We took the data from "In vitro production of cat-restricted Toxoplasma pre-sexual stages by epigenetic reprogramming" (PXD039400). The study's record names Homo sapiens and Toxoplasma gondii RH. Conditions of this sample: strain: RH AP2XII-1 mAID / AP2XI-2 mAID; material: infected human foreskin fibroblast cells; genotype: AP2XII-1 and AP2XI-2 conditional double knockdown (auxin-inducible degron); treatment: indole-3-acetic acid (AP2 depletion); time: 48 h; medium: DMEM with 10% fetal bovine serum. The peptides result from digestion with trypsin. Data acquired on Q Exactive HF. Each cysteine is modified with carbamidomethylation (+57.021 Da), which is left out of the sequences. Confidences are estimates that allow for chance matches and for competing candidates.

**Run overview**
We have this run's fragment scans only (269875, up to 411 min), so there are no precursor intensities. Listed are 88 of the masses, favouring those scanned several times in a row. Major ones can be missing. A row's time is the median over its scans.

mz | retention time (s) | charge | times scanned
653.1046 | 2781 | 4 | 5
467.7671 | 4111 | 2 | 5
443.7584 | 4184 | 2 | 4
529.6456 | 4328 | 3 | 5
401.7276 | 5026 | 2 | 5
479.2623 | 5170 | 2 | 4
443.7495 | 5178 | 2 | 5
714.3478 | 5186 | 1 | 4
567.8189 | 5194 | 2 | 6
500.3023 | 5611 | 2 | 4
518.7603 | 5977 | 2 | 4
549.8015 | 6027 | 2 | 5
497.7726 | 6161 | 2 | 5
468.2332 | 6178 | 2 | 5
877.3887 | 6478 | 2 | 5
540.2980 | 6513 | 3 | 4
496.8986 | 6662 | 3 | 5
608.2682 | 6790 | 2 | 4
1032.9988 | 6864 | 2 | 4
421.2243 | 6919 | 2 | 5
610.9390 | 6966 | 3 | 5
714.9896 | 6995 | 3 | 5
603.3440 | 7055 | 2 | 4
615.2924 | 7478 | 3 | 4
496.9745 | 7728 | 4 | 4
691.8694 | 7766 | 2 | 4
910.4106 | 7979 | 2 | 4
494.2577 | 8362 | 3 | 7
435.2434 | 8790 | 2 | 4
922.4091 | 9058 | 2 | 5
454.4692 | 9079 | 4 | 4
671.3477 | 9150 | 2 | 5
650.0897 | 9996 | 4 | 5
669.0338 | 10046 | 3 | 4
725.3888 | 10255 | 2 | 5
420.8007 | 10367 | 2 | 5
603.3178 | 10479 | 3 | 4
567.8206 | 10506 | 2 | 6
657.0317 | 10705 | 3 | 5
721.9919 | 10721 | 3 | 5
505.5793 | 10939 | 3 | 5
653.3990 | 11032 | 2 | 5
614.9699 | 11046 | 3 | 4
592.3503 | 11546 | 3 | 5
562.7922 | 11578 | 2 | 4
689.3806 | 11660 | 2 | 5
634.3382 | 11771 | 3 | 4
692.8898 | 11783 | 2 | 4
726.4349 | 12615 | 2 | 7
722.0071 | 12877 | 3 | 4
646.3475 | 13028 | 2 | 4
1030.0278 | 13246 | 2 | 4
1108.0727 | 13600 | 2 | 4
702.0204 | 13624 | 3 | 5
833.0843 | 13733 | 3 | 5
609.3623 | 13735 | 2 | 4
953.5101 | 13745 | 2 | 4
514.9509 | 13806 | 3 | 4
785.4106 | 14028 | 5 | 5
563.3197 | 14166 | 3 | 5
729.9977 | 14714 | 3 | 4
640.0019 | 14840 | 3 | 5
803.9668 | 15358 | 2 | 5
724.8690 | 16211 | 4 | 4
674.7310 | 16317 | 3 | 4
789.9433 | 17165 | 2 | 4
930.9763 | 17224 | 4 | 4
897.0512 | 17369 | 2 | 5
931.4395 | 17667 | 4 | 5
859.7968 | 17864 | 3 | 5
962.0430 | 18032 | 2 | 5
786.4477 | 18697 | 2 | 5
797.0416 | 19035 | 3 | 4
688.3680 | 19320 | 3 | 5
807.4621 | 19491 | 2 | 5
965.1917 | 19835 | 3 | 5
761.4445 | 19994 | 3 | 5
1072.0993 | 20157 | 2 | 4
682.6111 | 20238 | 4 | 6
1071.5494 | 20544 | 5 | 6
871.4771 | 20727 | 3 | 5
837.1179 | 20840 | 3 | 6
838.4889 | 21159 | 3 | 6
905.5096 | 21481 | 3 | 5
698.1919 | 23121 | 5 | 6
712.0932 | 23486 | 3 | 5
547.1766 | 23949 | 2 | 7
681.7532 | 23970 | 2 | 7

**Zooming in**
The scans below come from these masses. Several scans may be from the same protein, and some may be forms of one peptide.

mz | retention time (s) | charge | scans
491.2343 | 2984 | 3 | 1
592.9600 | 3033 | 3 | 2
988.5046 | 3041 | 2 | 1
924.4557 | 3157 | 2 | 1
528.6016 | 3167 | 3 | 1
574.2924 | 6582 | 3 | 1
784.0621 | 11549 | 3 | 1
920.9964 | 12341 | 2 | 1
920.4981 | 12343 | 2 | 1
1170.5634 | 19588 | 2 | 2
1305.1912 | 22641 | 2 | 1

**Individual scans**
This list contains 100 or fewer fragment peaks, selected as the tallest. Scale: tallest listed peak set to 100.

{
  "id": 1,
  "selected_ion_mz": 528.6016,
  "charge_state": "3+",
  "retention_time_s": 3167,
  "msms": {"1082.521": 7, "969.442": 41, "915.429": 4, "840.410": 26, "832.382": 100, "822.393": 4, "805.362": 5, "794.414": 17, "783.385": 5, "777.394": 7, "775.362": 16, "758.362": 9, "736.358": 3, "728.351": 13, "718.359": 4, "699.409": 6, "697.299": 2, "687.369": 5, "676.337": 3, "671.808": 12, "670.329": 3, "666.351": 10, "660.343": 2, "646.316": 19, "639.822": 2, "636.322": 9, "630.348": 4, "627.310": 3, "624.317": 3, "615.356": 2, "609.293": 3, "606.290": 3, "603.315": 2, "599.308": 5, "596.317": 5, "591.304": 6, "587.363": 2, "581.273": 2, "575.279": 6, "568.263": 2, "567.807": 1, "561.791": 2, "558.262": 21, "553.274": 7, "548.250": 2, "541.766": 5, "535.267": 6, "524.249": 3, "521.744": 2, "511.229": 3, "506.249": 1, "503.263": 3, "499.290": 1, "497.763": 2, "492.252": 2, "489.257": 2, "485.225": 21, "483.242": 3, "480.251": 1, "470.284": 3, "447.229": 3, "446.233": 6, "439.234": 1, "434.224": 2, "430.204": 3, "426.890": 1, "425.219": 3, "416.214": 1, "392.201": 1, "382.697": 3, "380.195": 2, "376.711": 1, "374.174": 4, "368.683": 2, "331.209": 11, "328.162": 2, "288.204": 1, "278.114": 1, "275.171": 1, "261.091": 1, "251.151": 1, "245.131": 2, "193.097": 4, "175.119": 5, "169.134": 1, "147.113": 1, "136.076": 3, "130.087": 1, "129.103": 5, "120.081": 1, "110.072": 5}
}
Annotation: 175.119 is y1 +R | 331.209 is y3 +VG | 446.233 is y4 +D | 575.279 is y5 +E | 646.316 is y6 +A | 775.362 is y7 +E | 832.382 is y8 +G | 969.442 is y9 +H | 485.225 is y9 2+ | 1082.521 is y10 +L | 541.766 is y10 2+ | 606.290 is y11 2+ +E | 671.808 is y12 2+ +M | 728.351 is y13 2+ +L | 615.356 is b5 | 376.711 is b6 2+ +H | 587.363 is a5 | 245.131 is internal-LM | 251.151 is internal-LH | 261.091 is internal-ME | 374.174 is internal-LME | 380.195 is internal-ELH | 110.072 is imm H
Proposed peptides:
* KLMELHGEAEDVGR - 99%
From: Small ribosomal subunit protein eS1 (BN1205_022930, B9PGG2, Toxoplasma gondii)

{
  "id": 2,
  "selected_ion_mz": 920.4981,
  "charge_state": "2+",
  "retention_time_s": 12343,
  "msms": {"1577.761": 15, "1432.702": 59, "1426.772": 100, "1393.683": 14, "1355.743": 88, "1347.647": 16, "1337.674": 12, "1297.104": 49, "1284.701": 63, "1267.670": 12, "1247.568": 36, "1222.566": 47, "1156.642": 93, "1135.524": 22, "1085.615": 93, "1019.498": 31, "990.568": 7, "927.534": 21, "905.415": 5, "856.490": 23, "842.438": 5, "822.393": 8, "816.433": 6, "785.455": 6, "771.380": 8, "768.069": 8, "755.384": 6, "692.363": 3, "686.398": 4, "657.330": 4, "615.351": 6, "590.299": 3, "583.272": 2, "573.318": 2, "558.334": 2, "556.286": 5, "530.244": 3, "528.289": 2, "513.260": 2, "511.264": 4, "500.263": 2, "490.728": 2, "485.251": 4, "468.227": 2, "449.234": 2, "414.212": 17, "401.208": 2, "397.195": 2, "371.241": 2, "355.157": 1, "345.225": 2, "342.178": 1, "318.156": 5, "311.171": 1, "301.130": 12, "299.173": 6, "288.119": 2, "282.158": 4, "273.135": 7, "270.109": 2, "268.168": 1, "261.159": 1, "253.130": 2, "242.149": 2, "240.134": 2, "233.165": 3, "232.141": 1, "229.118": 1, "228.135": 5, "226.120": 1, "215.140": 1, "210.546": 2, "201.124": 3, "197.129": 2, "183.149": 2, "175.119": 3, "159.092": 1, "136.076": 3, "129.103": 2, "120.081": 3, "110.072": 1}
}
Annotation: 175.119 is y1 +R | 232.141 is y2 +G | 345.225 is y3 +L | 558.334 is y5 +NV | 686.398 is y6 +Q | 785.455 is y7 +V | 856.490 is y8 +A | 927.534 is y9 +A | 1085.615 is y11 +GT | 1156.642 is y12 +A | 1284.701 is y13 +Q | 1355.743 is y14 +A | 1426.772 is y15 +A | 301.130 is b2 +NW | 414.212 is b3 +L | 485.251 is b4 +A | 556.286 is b5 +A | 755.384 is b7 +QA | 1267.670 is y13-NH3 | 468.227 is b4-NH3 | 273.135 is a2 | 528.289 is a5 | 228.135 is internal-VQ | 242.149 is internal-AAV | 299.173 is internal-AVQ | 342.178 is internal-VQN | 159.092 is imm W
Proposed peptides:
* NWLAAQAGTAAVQNVLGR - 99%
From: Golgi apparatus membrane protein TVP23 homolog (BN1205_052360, B9QH99, Toxoplasma gondii)

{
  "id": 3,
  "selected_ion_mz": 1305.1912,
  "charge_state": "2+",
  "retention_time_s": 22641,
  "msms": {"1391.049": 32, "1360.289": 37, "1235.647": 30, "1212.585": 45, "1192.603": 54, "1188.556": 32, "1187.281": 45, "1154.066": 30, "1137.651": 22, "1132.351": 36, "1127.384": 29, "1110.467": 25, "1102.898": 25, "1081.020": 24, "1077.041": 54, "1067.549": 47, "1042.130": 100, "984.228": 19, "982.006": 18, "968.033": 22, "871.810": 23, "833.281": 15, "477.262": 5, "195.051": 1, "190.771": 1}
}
Annotation: no assignments
Proposed peptides: unknown

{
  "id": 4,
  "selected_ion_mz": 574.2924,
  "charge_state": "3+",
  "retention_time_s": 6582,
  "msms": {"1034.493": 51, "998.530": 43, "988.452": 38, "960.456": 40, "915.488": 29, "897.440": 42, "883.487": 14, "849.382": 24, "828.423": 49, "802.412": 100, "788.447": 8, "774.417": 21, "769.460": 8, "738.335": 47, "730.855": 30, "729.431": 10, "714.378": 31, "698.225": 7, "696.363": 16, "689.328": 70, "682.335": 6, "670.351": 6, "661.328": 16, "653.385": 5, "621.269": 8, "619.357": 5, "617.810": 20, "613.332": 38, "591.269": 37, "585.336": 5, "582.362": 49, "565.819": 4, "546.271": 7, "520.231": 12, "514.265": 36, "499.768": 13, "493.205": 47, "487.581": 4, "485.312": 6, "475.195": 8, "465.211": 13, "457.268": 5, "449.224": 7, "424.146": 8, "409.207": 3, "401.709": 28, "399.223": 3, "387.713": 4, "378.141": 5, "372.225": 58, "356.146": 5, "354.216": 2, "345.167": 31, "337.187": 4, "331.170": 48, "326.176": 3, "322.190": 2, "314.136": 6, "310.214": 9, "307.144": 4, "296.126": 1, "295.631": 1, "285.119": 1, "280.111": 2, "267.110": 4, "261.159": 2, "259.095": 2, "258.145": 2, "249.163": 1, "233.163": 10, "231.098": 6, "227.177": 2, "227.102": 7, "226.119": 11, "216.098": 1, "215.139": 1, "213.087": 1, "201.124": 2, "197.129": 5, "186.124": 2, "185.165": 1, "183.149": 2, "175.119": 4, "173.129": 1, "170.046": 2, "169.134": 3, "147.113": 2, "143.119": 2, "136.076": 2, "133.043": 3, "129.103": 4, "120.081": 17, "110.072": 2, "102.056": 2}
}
Annotation: 147.113 is y1 +K | 307.144 is y2 +C | 621.269 is y5 +ENA | 849.382 is y7 +DI | 1034.493 is y9 +GK | 617.810 is y11 2+ +SI | 682.335 is y12 2+ +E | 730.855 is y13 2+ +P | 261.159 is b2 +FI | 129.103 is y1-H2O | 475.195 is y4-NH3 | 960.456 is y8-NH3 | 233.163 is a2 | 102.056 is imm E | 120.081 is imm F | 133.043 is imm C(cam)
Proposed peptides:
* FIPESIGKDIENACK - 99%
From: Small ribosomal subunit protein eS1 (BN1205_022930, B9PGG2, Toxoplasma gondii)
Probably mixed in: DRLEVTNCFPLPQK, 3+, precursor 572.96. Ions: 372.225 is y3 | 485.312 is y4 | 514.265 is b4 | 582.362 is y5 | 613.332 is b5 | 714.378 is b6 | 729.431 is y6 | 828.423 is b7 | 988.452 is b8

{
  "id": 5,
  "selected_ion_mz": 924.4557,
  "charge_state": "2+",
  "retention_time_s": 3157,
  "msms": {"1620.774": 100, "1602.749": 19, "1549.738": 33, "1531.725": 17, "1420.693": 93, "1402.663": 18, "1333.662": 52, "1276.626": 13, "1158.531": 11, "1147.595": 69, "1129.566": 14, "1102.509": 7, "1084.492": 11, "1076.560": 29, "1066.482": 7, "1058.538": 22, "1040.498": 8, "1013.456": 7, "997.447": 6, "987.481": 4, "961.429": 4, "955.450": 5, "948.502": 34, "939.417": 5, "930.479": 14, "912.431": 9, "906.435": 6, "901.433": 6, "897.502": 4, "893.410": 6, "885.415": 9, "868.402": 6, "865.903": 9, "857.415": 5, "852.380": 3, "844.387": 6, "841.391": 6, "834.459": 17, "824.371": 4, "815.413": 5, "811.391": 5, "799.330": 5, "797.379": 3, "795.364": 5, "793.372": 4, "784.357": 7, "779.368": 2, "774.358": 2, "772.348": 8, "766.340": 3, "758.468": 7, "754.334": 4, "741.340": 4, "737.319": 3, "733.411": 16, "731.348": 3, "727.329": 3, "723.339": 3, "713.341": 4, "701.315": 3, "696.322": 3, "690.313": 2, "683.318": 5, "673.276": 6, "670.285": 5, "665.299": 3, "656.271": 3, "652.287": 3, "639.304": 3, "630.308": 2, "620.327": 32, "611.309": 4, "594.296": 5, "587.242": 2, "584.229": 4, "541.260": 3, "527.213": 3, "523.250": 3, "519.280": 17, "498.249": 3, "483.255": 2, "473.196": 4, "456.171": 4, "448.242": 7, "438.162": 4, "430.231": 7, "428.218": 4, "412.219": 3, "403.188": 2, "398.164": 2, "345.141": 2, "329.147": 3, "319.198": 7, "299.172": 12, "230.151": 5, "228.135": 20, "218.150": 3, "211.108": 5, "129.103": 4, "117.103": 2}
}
Annotation: 218.150 is y2 +KA | 319.198 is y3 +T | 448.242 is y4 +E | 519.280 is y5 +A | 620.327 is y6 +T | 733.411 is y7 +L | 834.459 is y8 +T | 948.502 is y9 +N | 1076.560 is y10 +Q | 1147.595 is y11 +A | 1333.662 is y13 +GE | 1420.693 is y14 +S | 1549.738 is y15 +E | 1620.774 is y16 +A | 228.135 is b2 +VQ | 299.172 is b3 +A | 428.218 is b4 +E | 701.315 is b7 +SGE | 772.348 is b8 +A | 430.231 is y4-H2O | 630.308 is y12-NH3 2+ | 1531.725 is y15-H2O | 211.108 is b2-NH3 | 754.334 is b8-H2O | 230.151 is internal-TK | 329.147 is internal-QAE | 345.141 is internal-AESG
Proposed peptides:
* VQAESGEAQNTLTAETKA - 99%
From: Small ribosomal subunit protein eS1 (BN1205_022930, B9PGG2, Toxoplasma gondii)

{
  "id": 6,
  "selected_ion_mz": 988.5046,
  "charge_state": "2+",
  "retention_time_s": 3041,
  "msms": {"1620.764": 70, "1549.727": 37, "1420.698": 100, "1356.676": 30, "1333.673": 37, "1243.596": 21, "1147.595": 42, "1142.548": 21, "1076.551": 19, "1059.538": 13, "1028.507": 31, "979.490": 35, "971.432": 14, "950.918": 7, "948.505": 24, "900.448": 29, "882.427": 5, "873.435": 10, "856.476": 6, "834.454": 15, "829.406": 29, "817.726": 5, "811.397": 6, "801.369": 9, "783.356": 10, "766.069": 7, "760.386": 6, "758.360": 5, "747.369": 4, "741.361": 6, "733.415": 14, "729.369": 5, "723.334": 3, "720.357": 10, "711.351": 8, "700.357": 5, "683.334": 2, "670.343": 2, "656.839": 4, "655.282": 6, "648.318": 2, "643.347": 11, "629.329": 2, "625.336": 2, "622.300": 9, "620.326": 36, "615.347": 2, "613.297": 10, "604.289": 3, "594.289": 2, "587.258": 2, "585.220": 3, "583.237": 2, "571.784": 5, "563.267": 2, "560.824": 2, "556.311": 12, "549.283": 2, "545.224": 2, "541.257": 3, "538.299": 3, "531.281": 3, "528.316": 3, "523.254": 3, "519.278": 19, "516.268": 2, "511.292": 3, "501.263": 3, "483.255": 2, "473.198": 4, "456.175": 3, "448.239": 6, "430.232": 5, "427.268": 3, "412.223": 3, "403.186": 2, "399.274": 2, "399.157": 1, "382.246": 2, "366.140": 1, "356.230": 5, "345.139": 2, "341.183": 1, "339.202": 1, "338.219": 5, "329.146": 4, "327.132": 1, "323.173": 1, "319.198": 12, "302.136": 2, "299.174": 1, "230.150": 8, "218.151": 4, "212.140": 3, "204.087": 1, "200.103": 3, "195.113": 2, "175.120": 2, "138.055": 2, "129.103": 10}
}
Compared with scan 5, the neutral mass is about 128.10 Da heavier. The peaks in common include scan 5's y8, y9, y10, y11, y13, y14, y15 and y16. Moved by the same mass: that scan's b2 to 356.230 (b3 here), b3 to 427.268 (b4 here), b4 to 556.311 (b5 here), b7 to 829.406 (b8 here), b8 to 900.448 (b9 here).
Annotation: 218.151 is y2 +KA | 319.198 is y3 +T | 448.239 is y4 +E | 519.278 is y5 +A | 620.326 is y6 +T | 733.415 is y7 +L | 834.454 is y8 +T | 948.505 is y9 +N | 1076.551 is y10 +Q | 1147.595 is y11 +A | 1333.673 is y13 +GE | 1420.698 is y14 +S | 1549.727 is y15 +E | 1620.764 is y16 +A | 356.230 is b3 +KVQ | 427.268 is b4 +A | 556.311 is b5 +E | 643.347 is b6 +S | 700.357 is b7 +G | 829.406 is b8 +E | 900.448 is b9 +A | 1028.507 is b10 +Q | 1142.548 is b11 +N | 571.784 is b11 2+ | 1243.596 is b12 +T | 622.300 is b12 2+ | 1356.676 is b13 +L | 729.369 is b14 2+ +T | 430.232 is y4-H2O | 501.263 is y5-H2O | 1059.538 is y10-NH3 | 338.219 is b3-H2O | 339.202 is b3-NH3 | 538.299 is b5-H2O | 625.336 is b6-H2O | 683.334 is b7-NH3 | 811.397 is b8-H2O | 882.427 is b9-H2O | 563.267 is b11-NH3 2+ | 613.297 is b12-H2O 2+ | 720.357 is b14-H2O 2+ | 399.274 is a4 | 528.316 is a5 | 615.347 is a6 | 979.490 is parent-H2O 2+ | 200.103 is internal-QA | 212.140 is internal-TK-H2O | 230.150 is internal-TK | 299.174 is internal-VQA | 302.136 is internal-TAE | 329.146 is internal-QAE | 345.139 is internal-AESG | 403.186 is internal-TAET
Proposed peptides:
* KVQAESGEAQNTLTAETKA - 99%
From: Small ribosomal subunit protein eS1 (BN1205_022930, B9PGG2, Toxoplasma gondii)

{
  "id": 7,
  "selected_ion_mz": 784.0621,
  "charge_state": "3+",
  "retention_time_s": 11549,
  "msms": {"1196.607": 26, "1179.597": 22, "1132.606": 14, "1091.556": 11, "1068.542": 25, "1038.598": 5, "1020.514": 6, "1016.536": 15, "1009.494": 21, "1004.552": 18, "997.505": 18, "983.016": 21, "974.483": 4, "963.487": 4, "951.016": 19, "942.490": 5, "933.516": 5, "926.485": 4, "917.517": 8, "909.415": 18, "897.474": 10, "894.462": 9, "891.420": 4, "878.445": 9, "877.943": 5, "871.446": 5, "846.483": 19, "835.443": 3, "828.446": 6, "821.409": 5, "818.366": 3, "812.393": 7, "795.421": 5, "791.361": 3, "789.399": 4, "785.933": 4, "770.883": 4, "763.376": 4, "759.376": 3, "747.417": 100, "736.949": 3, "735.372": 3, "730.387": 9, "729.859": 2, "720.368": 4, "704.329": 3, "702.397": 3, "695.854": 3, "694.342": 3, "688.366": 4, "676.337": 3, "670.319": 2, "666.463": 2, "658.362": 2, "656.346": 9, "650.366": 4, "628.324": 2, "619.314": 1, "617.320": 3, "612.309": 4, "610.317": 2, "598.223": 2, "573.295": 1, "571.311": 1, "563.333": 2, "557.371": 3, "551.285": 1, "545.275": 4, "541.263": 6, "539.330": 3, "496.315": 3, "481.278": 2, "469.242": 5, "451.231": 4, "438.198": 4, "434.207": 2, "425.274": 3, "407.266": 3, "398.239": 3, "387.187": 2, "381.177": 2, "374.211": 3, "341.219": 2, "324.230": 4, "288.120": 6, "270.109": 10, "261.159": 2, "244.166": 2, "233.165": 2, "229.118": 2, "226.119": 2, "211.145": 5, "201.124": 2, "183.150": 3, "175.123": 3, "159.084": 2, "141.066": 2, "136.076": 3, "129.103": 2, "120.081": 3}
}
Annotation: 563.333 is y4 | 650.366 is y5 +S | 747.417 is y6 +P | 374.211 is y6 2+ | 846.483 is y7 +V | 917.517 is y8 +A | 1004.552 is y9 +S | 469.242 is b6 | 694.342 is b8 +PQ | 894.462 is b10 +SL | 1009.494 is b11 +D | 730.387 is y6-NH3 | 451.231 is b6-H2O | 676.337 is b8-H2O | 763.376 is b9-H2O | 541.263 is internal-PQSLD | 704.329 is internal-PQSLDY | 120.081 is imm F | 136.076 is imm Y
Proposed peptides:
* GPGGSIPQSLDYSSSAVPSFLQR - 90%
From: Golgi apparatus membrane protein TVP23 homolog (BN1205_052360, B9QH99, Toxoplasma gondii)
Probably mixed in: GTEVPLLTACIQATTHIM[+15.9949]GPPK, 3+, precursor 784.42. Ions: 244.166 is y2 | 288.120 is b3 | 341.219 is y3 | 387.187 is b4 | 398.239 is y4 | 545.275 is y5 | 658.362 is y6 | 795.421 is y7 | 1196.607 is y11

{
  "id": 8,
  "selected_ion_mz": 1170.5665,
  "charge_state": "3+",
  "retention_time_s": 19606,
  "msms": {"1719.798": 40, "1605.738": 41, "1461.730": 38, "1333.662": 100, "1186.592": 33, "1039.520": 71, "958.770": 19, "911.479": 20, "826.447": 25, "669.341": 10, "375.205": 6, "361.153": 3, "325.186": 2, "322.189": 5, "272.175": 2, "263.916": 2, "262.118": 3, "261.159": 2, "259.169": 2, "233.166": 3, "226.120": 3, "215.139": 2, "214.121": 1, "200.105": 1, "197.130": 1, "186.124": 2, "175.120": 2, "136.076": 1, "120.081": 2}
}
Annotation: no assignments
Proposed peptides: unassigned

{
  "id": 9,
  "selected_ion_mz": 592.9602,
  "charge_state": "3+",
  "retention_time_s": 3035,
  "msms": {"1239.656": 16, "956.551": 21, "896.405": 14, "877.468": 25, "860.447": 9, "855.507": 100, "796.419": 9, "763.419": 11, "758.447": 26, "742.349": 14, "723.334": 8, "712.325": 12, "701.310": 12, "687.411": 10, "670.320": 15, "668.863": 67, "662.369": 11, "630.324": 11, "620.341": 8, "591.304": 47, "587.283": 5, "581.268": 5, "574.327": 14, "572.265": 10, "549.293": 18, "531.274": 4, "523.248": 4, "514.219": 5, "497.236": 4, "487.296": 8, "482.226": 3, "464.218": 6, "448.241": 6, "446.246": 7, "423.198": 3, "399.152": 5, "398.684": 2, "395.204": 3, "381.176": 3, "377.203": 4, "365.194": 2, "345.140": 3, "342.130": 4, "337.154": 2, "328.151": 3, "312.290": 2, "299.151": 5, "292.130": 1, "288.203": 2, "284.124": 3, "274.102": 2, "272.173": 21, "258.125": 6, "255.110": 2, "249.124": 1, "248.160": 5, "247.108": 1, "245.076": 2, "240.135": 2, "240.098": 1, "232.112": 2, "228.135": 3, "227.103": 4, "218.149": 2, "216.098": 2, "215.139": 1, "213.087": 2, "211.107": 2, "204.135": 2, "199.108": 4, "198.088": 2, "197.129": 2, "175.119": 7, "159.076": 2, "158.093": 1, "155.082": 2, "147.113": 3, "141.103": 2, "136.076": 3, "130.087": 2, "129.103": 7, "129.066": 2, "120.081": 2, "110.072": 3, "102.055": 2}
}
Against scan 5, the neutral mass is about 71.04 Da lighter. Shared peaks include scan 5's b2 and b7. Shifted by that mass: scan 5's y2 to 147.113 (y1 here), y3 to 248.160 (y2 here), y4 to 377.203 (y3 here), y5 to 448.241 (y4 here), y6 to 549.293 (y5 here).
Annotation: 147.113 is y1 +K | 248.160 is y2 +T | 377.203 is y3 +E | 448.241 is y4 +A | 549.293 is y5 +T | 662.369 is y6 +L | 763.419 is y7 +T | 877.468 is y8 +N | 228.135 is b2 +VQ | 572.265 is b6 | 701.310 is b7 +E | 129.103 is y1-H2O | 130.087 is y1-NH3 | 531.274 is y5-H2O | 211.107 is b2-NH3 | 497.236 is b5-H2O | 587.283 is parent-NH3 3+ | 102.055 is imm E
Proposed peptides:
* VQAESGEAQNTLTAETK - 99%
From: Small ribosomal subunit protein eS1 (BN1205_022930, B9PGG2, Toxoplasma gondii)

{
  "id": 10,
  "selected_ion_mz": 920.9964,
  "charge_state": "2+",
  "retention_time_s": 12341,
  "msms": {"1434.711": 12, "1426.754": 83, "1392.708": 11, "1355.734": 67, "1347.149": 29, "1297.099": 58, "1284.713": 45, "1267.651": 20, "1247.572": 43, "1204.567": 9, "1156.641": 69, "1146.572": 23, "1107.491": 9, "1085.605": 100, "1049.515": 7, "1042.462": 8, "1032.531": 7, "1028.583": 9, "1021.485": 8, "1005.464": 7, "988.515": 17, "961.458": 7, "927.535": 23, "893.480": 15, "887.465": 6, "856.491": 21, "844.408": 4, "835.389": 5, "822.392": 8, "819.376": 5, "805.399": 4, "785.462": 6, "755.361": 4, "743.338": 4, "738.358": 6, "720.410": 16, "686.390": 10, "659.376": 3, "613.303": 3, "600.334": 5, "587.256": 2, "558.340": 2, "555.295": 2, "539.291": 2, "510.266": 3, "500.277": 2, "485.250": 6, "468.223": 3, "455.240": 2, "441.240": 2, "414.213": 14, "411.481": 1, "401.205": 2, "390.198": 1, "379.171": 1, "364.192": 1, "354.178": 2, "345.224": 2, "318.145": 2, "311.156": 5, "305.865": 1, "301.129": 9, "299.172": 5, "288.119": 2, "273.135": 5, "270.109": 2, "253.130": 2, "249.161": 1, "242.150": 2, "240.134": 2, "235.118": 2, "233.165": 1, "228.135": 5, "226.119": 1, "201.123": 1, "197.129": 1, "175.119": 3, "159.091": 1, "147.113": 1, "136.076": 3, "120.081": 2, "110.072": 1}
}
Annotation: 175.119 is y1 +R | 345.224 is y3 +LG | 558.340 is y5 +NV | 686.390 is y6 +Q | 785.462 is y7 +V | 856.491 is y8 +A | 927.535 is y9 +A | 1028.583 is y10 +T | 1085.605 is y11 +G | 1156.641 is y12 +A | 1355.734 is y14 +AQ | 301.129 is b2 +NW | 414.213 is b3 +L | 485.250 is b4 +A | 468.223 is b4-NH3 | 738.358 is b7-NH3 | 273.135 is a2 | 228.135 is internal-VQ | 242.150 is internal-AAV | 299.172 is internal-AVQ | 159.091 is imm W
Proposed peptides:
* NWLAAQAGTAAVQNVLGR picked at isotope +1 - 99%
From: Golgi apparatus membrane protein TVP23 homolog (BN1205_052360, B9QH99, Toxoplasma gondii)

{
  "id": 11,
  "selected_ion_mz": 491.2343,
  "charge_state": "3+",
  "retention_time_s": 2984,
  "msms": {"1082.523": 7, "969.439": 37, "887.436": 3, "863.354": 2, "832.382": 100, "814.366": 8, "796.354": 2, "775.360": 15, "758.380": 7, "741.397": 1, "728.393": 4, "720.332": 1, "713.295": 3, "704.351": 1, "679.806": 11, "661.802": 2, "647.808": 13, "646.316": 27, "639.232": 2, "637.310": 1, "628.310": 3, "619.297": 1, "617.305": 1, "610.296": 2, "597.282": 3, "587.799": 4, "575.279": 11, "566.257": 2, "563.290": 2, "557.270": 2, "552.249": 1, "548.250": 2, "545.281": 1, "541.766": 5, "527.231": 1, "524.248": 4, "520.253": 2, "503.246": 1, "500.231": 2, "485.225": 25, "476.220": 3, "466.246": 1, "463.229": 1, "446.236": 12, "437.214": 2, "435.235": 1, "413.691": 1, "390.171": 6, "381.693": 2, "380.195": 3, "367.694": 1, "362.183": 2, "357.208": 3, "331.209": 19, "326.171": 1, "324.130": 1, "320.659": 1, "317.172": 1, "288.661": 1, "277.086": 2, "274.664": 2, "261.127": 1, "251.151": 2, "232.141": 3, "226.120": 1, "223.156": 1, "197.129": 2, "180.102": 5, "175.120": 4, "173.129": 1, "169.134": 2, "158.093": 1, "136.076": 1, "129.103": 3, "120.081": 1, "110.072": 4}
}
Relative to scan 1, this peptide measures about 112.10 Da lighter. The peaks in common include scan 1's y5, y6, y7, y8, y9, y9 2+, y10 and y10 2+. Shifted by that mass, divided by the ion's charge: scan 1's b6 2+ to 320.659 (b5 2+ here).
Annotation: 175.120 is y1 +R | 232.141 is y2 +G | 331.209 is y3 +V | 446.236 is y4 +D | 575.279 is y5 +E | 646.316 is y6 +A | 775.360 is y7 +E | 832.382 is y8 +G | 969.439 is y9 +H | 485.225 is y9 2+ | 1082.523 is y10 +L | 541.766 is y10 2+ | 679.806 is y12 2+ +M[+15.9949]E | 261.127 is b2 +LM[+15.9949] | 390.171 is b3 +E | 320.659 is b5 2+ +LH | 413.691 is b7 2+ +GE | 158.093 is y1-NH3 | 557.270 is y5-H2O | 628.310 is y6-H2O | 814.366 is y8-H2O | 476.220 is y9-H2O 2+ | 597.282 is y11-H2O 2+ | 647.808 is y12-CH4SO 2+ | 197.129 is b2-CH4SO | 326.171 is b3-CH4SO | 223.156 is internal-LH-CO | 251.151 is internal-LH | 277.086 is internal-M[+15.9949]E | 324.130 is internal-HGE | 362.183 is internal-ELH-H2O | 380.195 is internal-ELH | 437.214 is internal-ELHG | 527.231 is internal-M[+15.9949]ELH | 110.072 is imm H
Proposed peptides:
* LM[+15.9949]ELHGEAEDVGR - 99%
From: Small ribosomal subunit protein eS1 (BN1205_022930, B9PGG2, Toxoplasma gondii)

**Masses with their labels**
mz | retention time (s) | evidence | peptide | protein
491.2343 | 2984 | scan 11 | LM[+15.9949]ELHGEAEDVGR | Small ribosomal subunit protein eS1 (B9PGG2)
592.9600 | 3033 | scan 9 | VQAESGEAQNTLTAETK | Small ribosomal subunit protein eS1 (B9PGG2)
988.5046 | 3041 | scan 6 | KVQAESGEAQNTLTAETKA | Small ribosomal subunit protein eS1 (B9PGG2)
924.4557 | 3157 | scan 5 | VQAESGEAQNTLTAETKA | Small ribosomal subunit protein eS1 (B9PGG2)
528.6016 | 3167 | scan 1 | KLMELHGEAEDVGR | Small ribosomal subunit protein eS1 (B9PGG2)
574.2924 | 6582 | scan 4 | FIPESIGKDIENACK | Small ribosomal subunit protein eS1 (B9PGG2)
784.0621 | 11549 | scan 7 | GPGGSIPQSLDYSSSAVPSFLQR | Golgi apparatus membrane protein TVP23 homolog (B9QH99)
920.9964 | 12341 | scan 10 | NWLAAQAGTAAVQNVLGR picked at isotope +1 | Golgi apparatus membrane protein TVP23 homolog (B9QH99)
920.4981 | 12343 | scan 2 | NWLAAQAGTAAVQNVLGR | Golgi apparatus membrane protein TVP23 homolog (B9QH99)
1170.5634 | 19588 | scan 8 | not assigned | -
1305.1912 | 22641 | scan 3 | not assigned | -

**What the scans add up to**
- Scans 1, 4, 5, 6, 9 and 11: 6 peptides of Small ribosomal subunit protein eS1 (BN1205_022930, B9PGG2, Toxoplasma gondii). These scans cover residues 188-202 and 227-259 of its 259 residues.
- Scans 2, 7 and 10: 2 peptides of Golgi apparatus membrane protein TVP23 homolog (BN1205_052360, B9QH99, Toxoplasma gondii). These scans cover residues 41-63 and 245-262 of its 279 residues.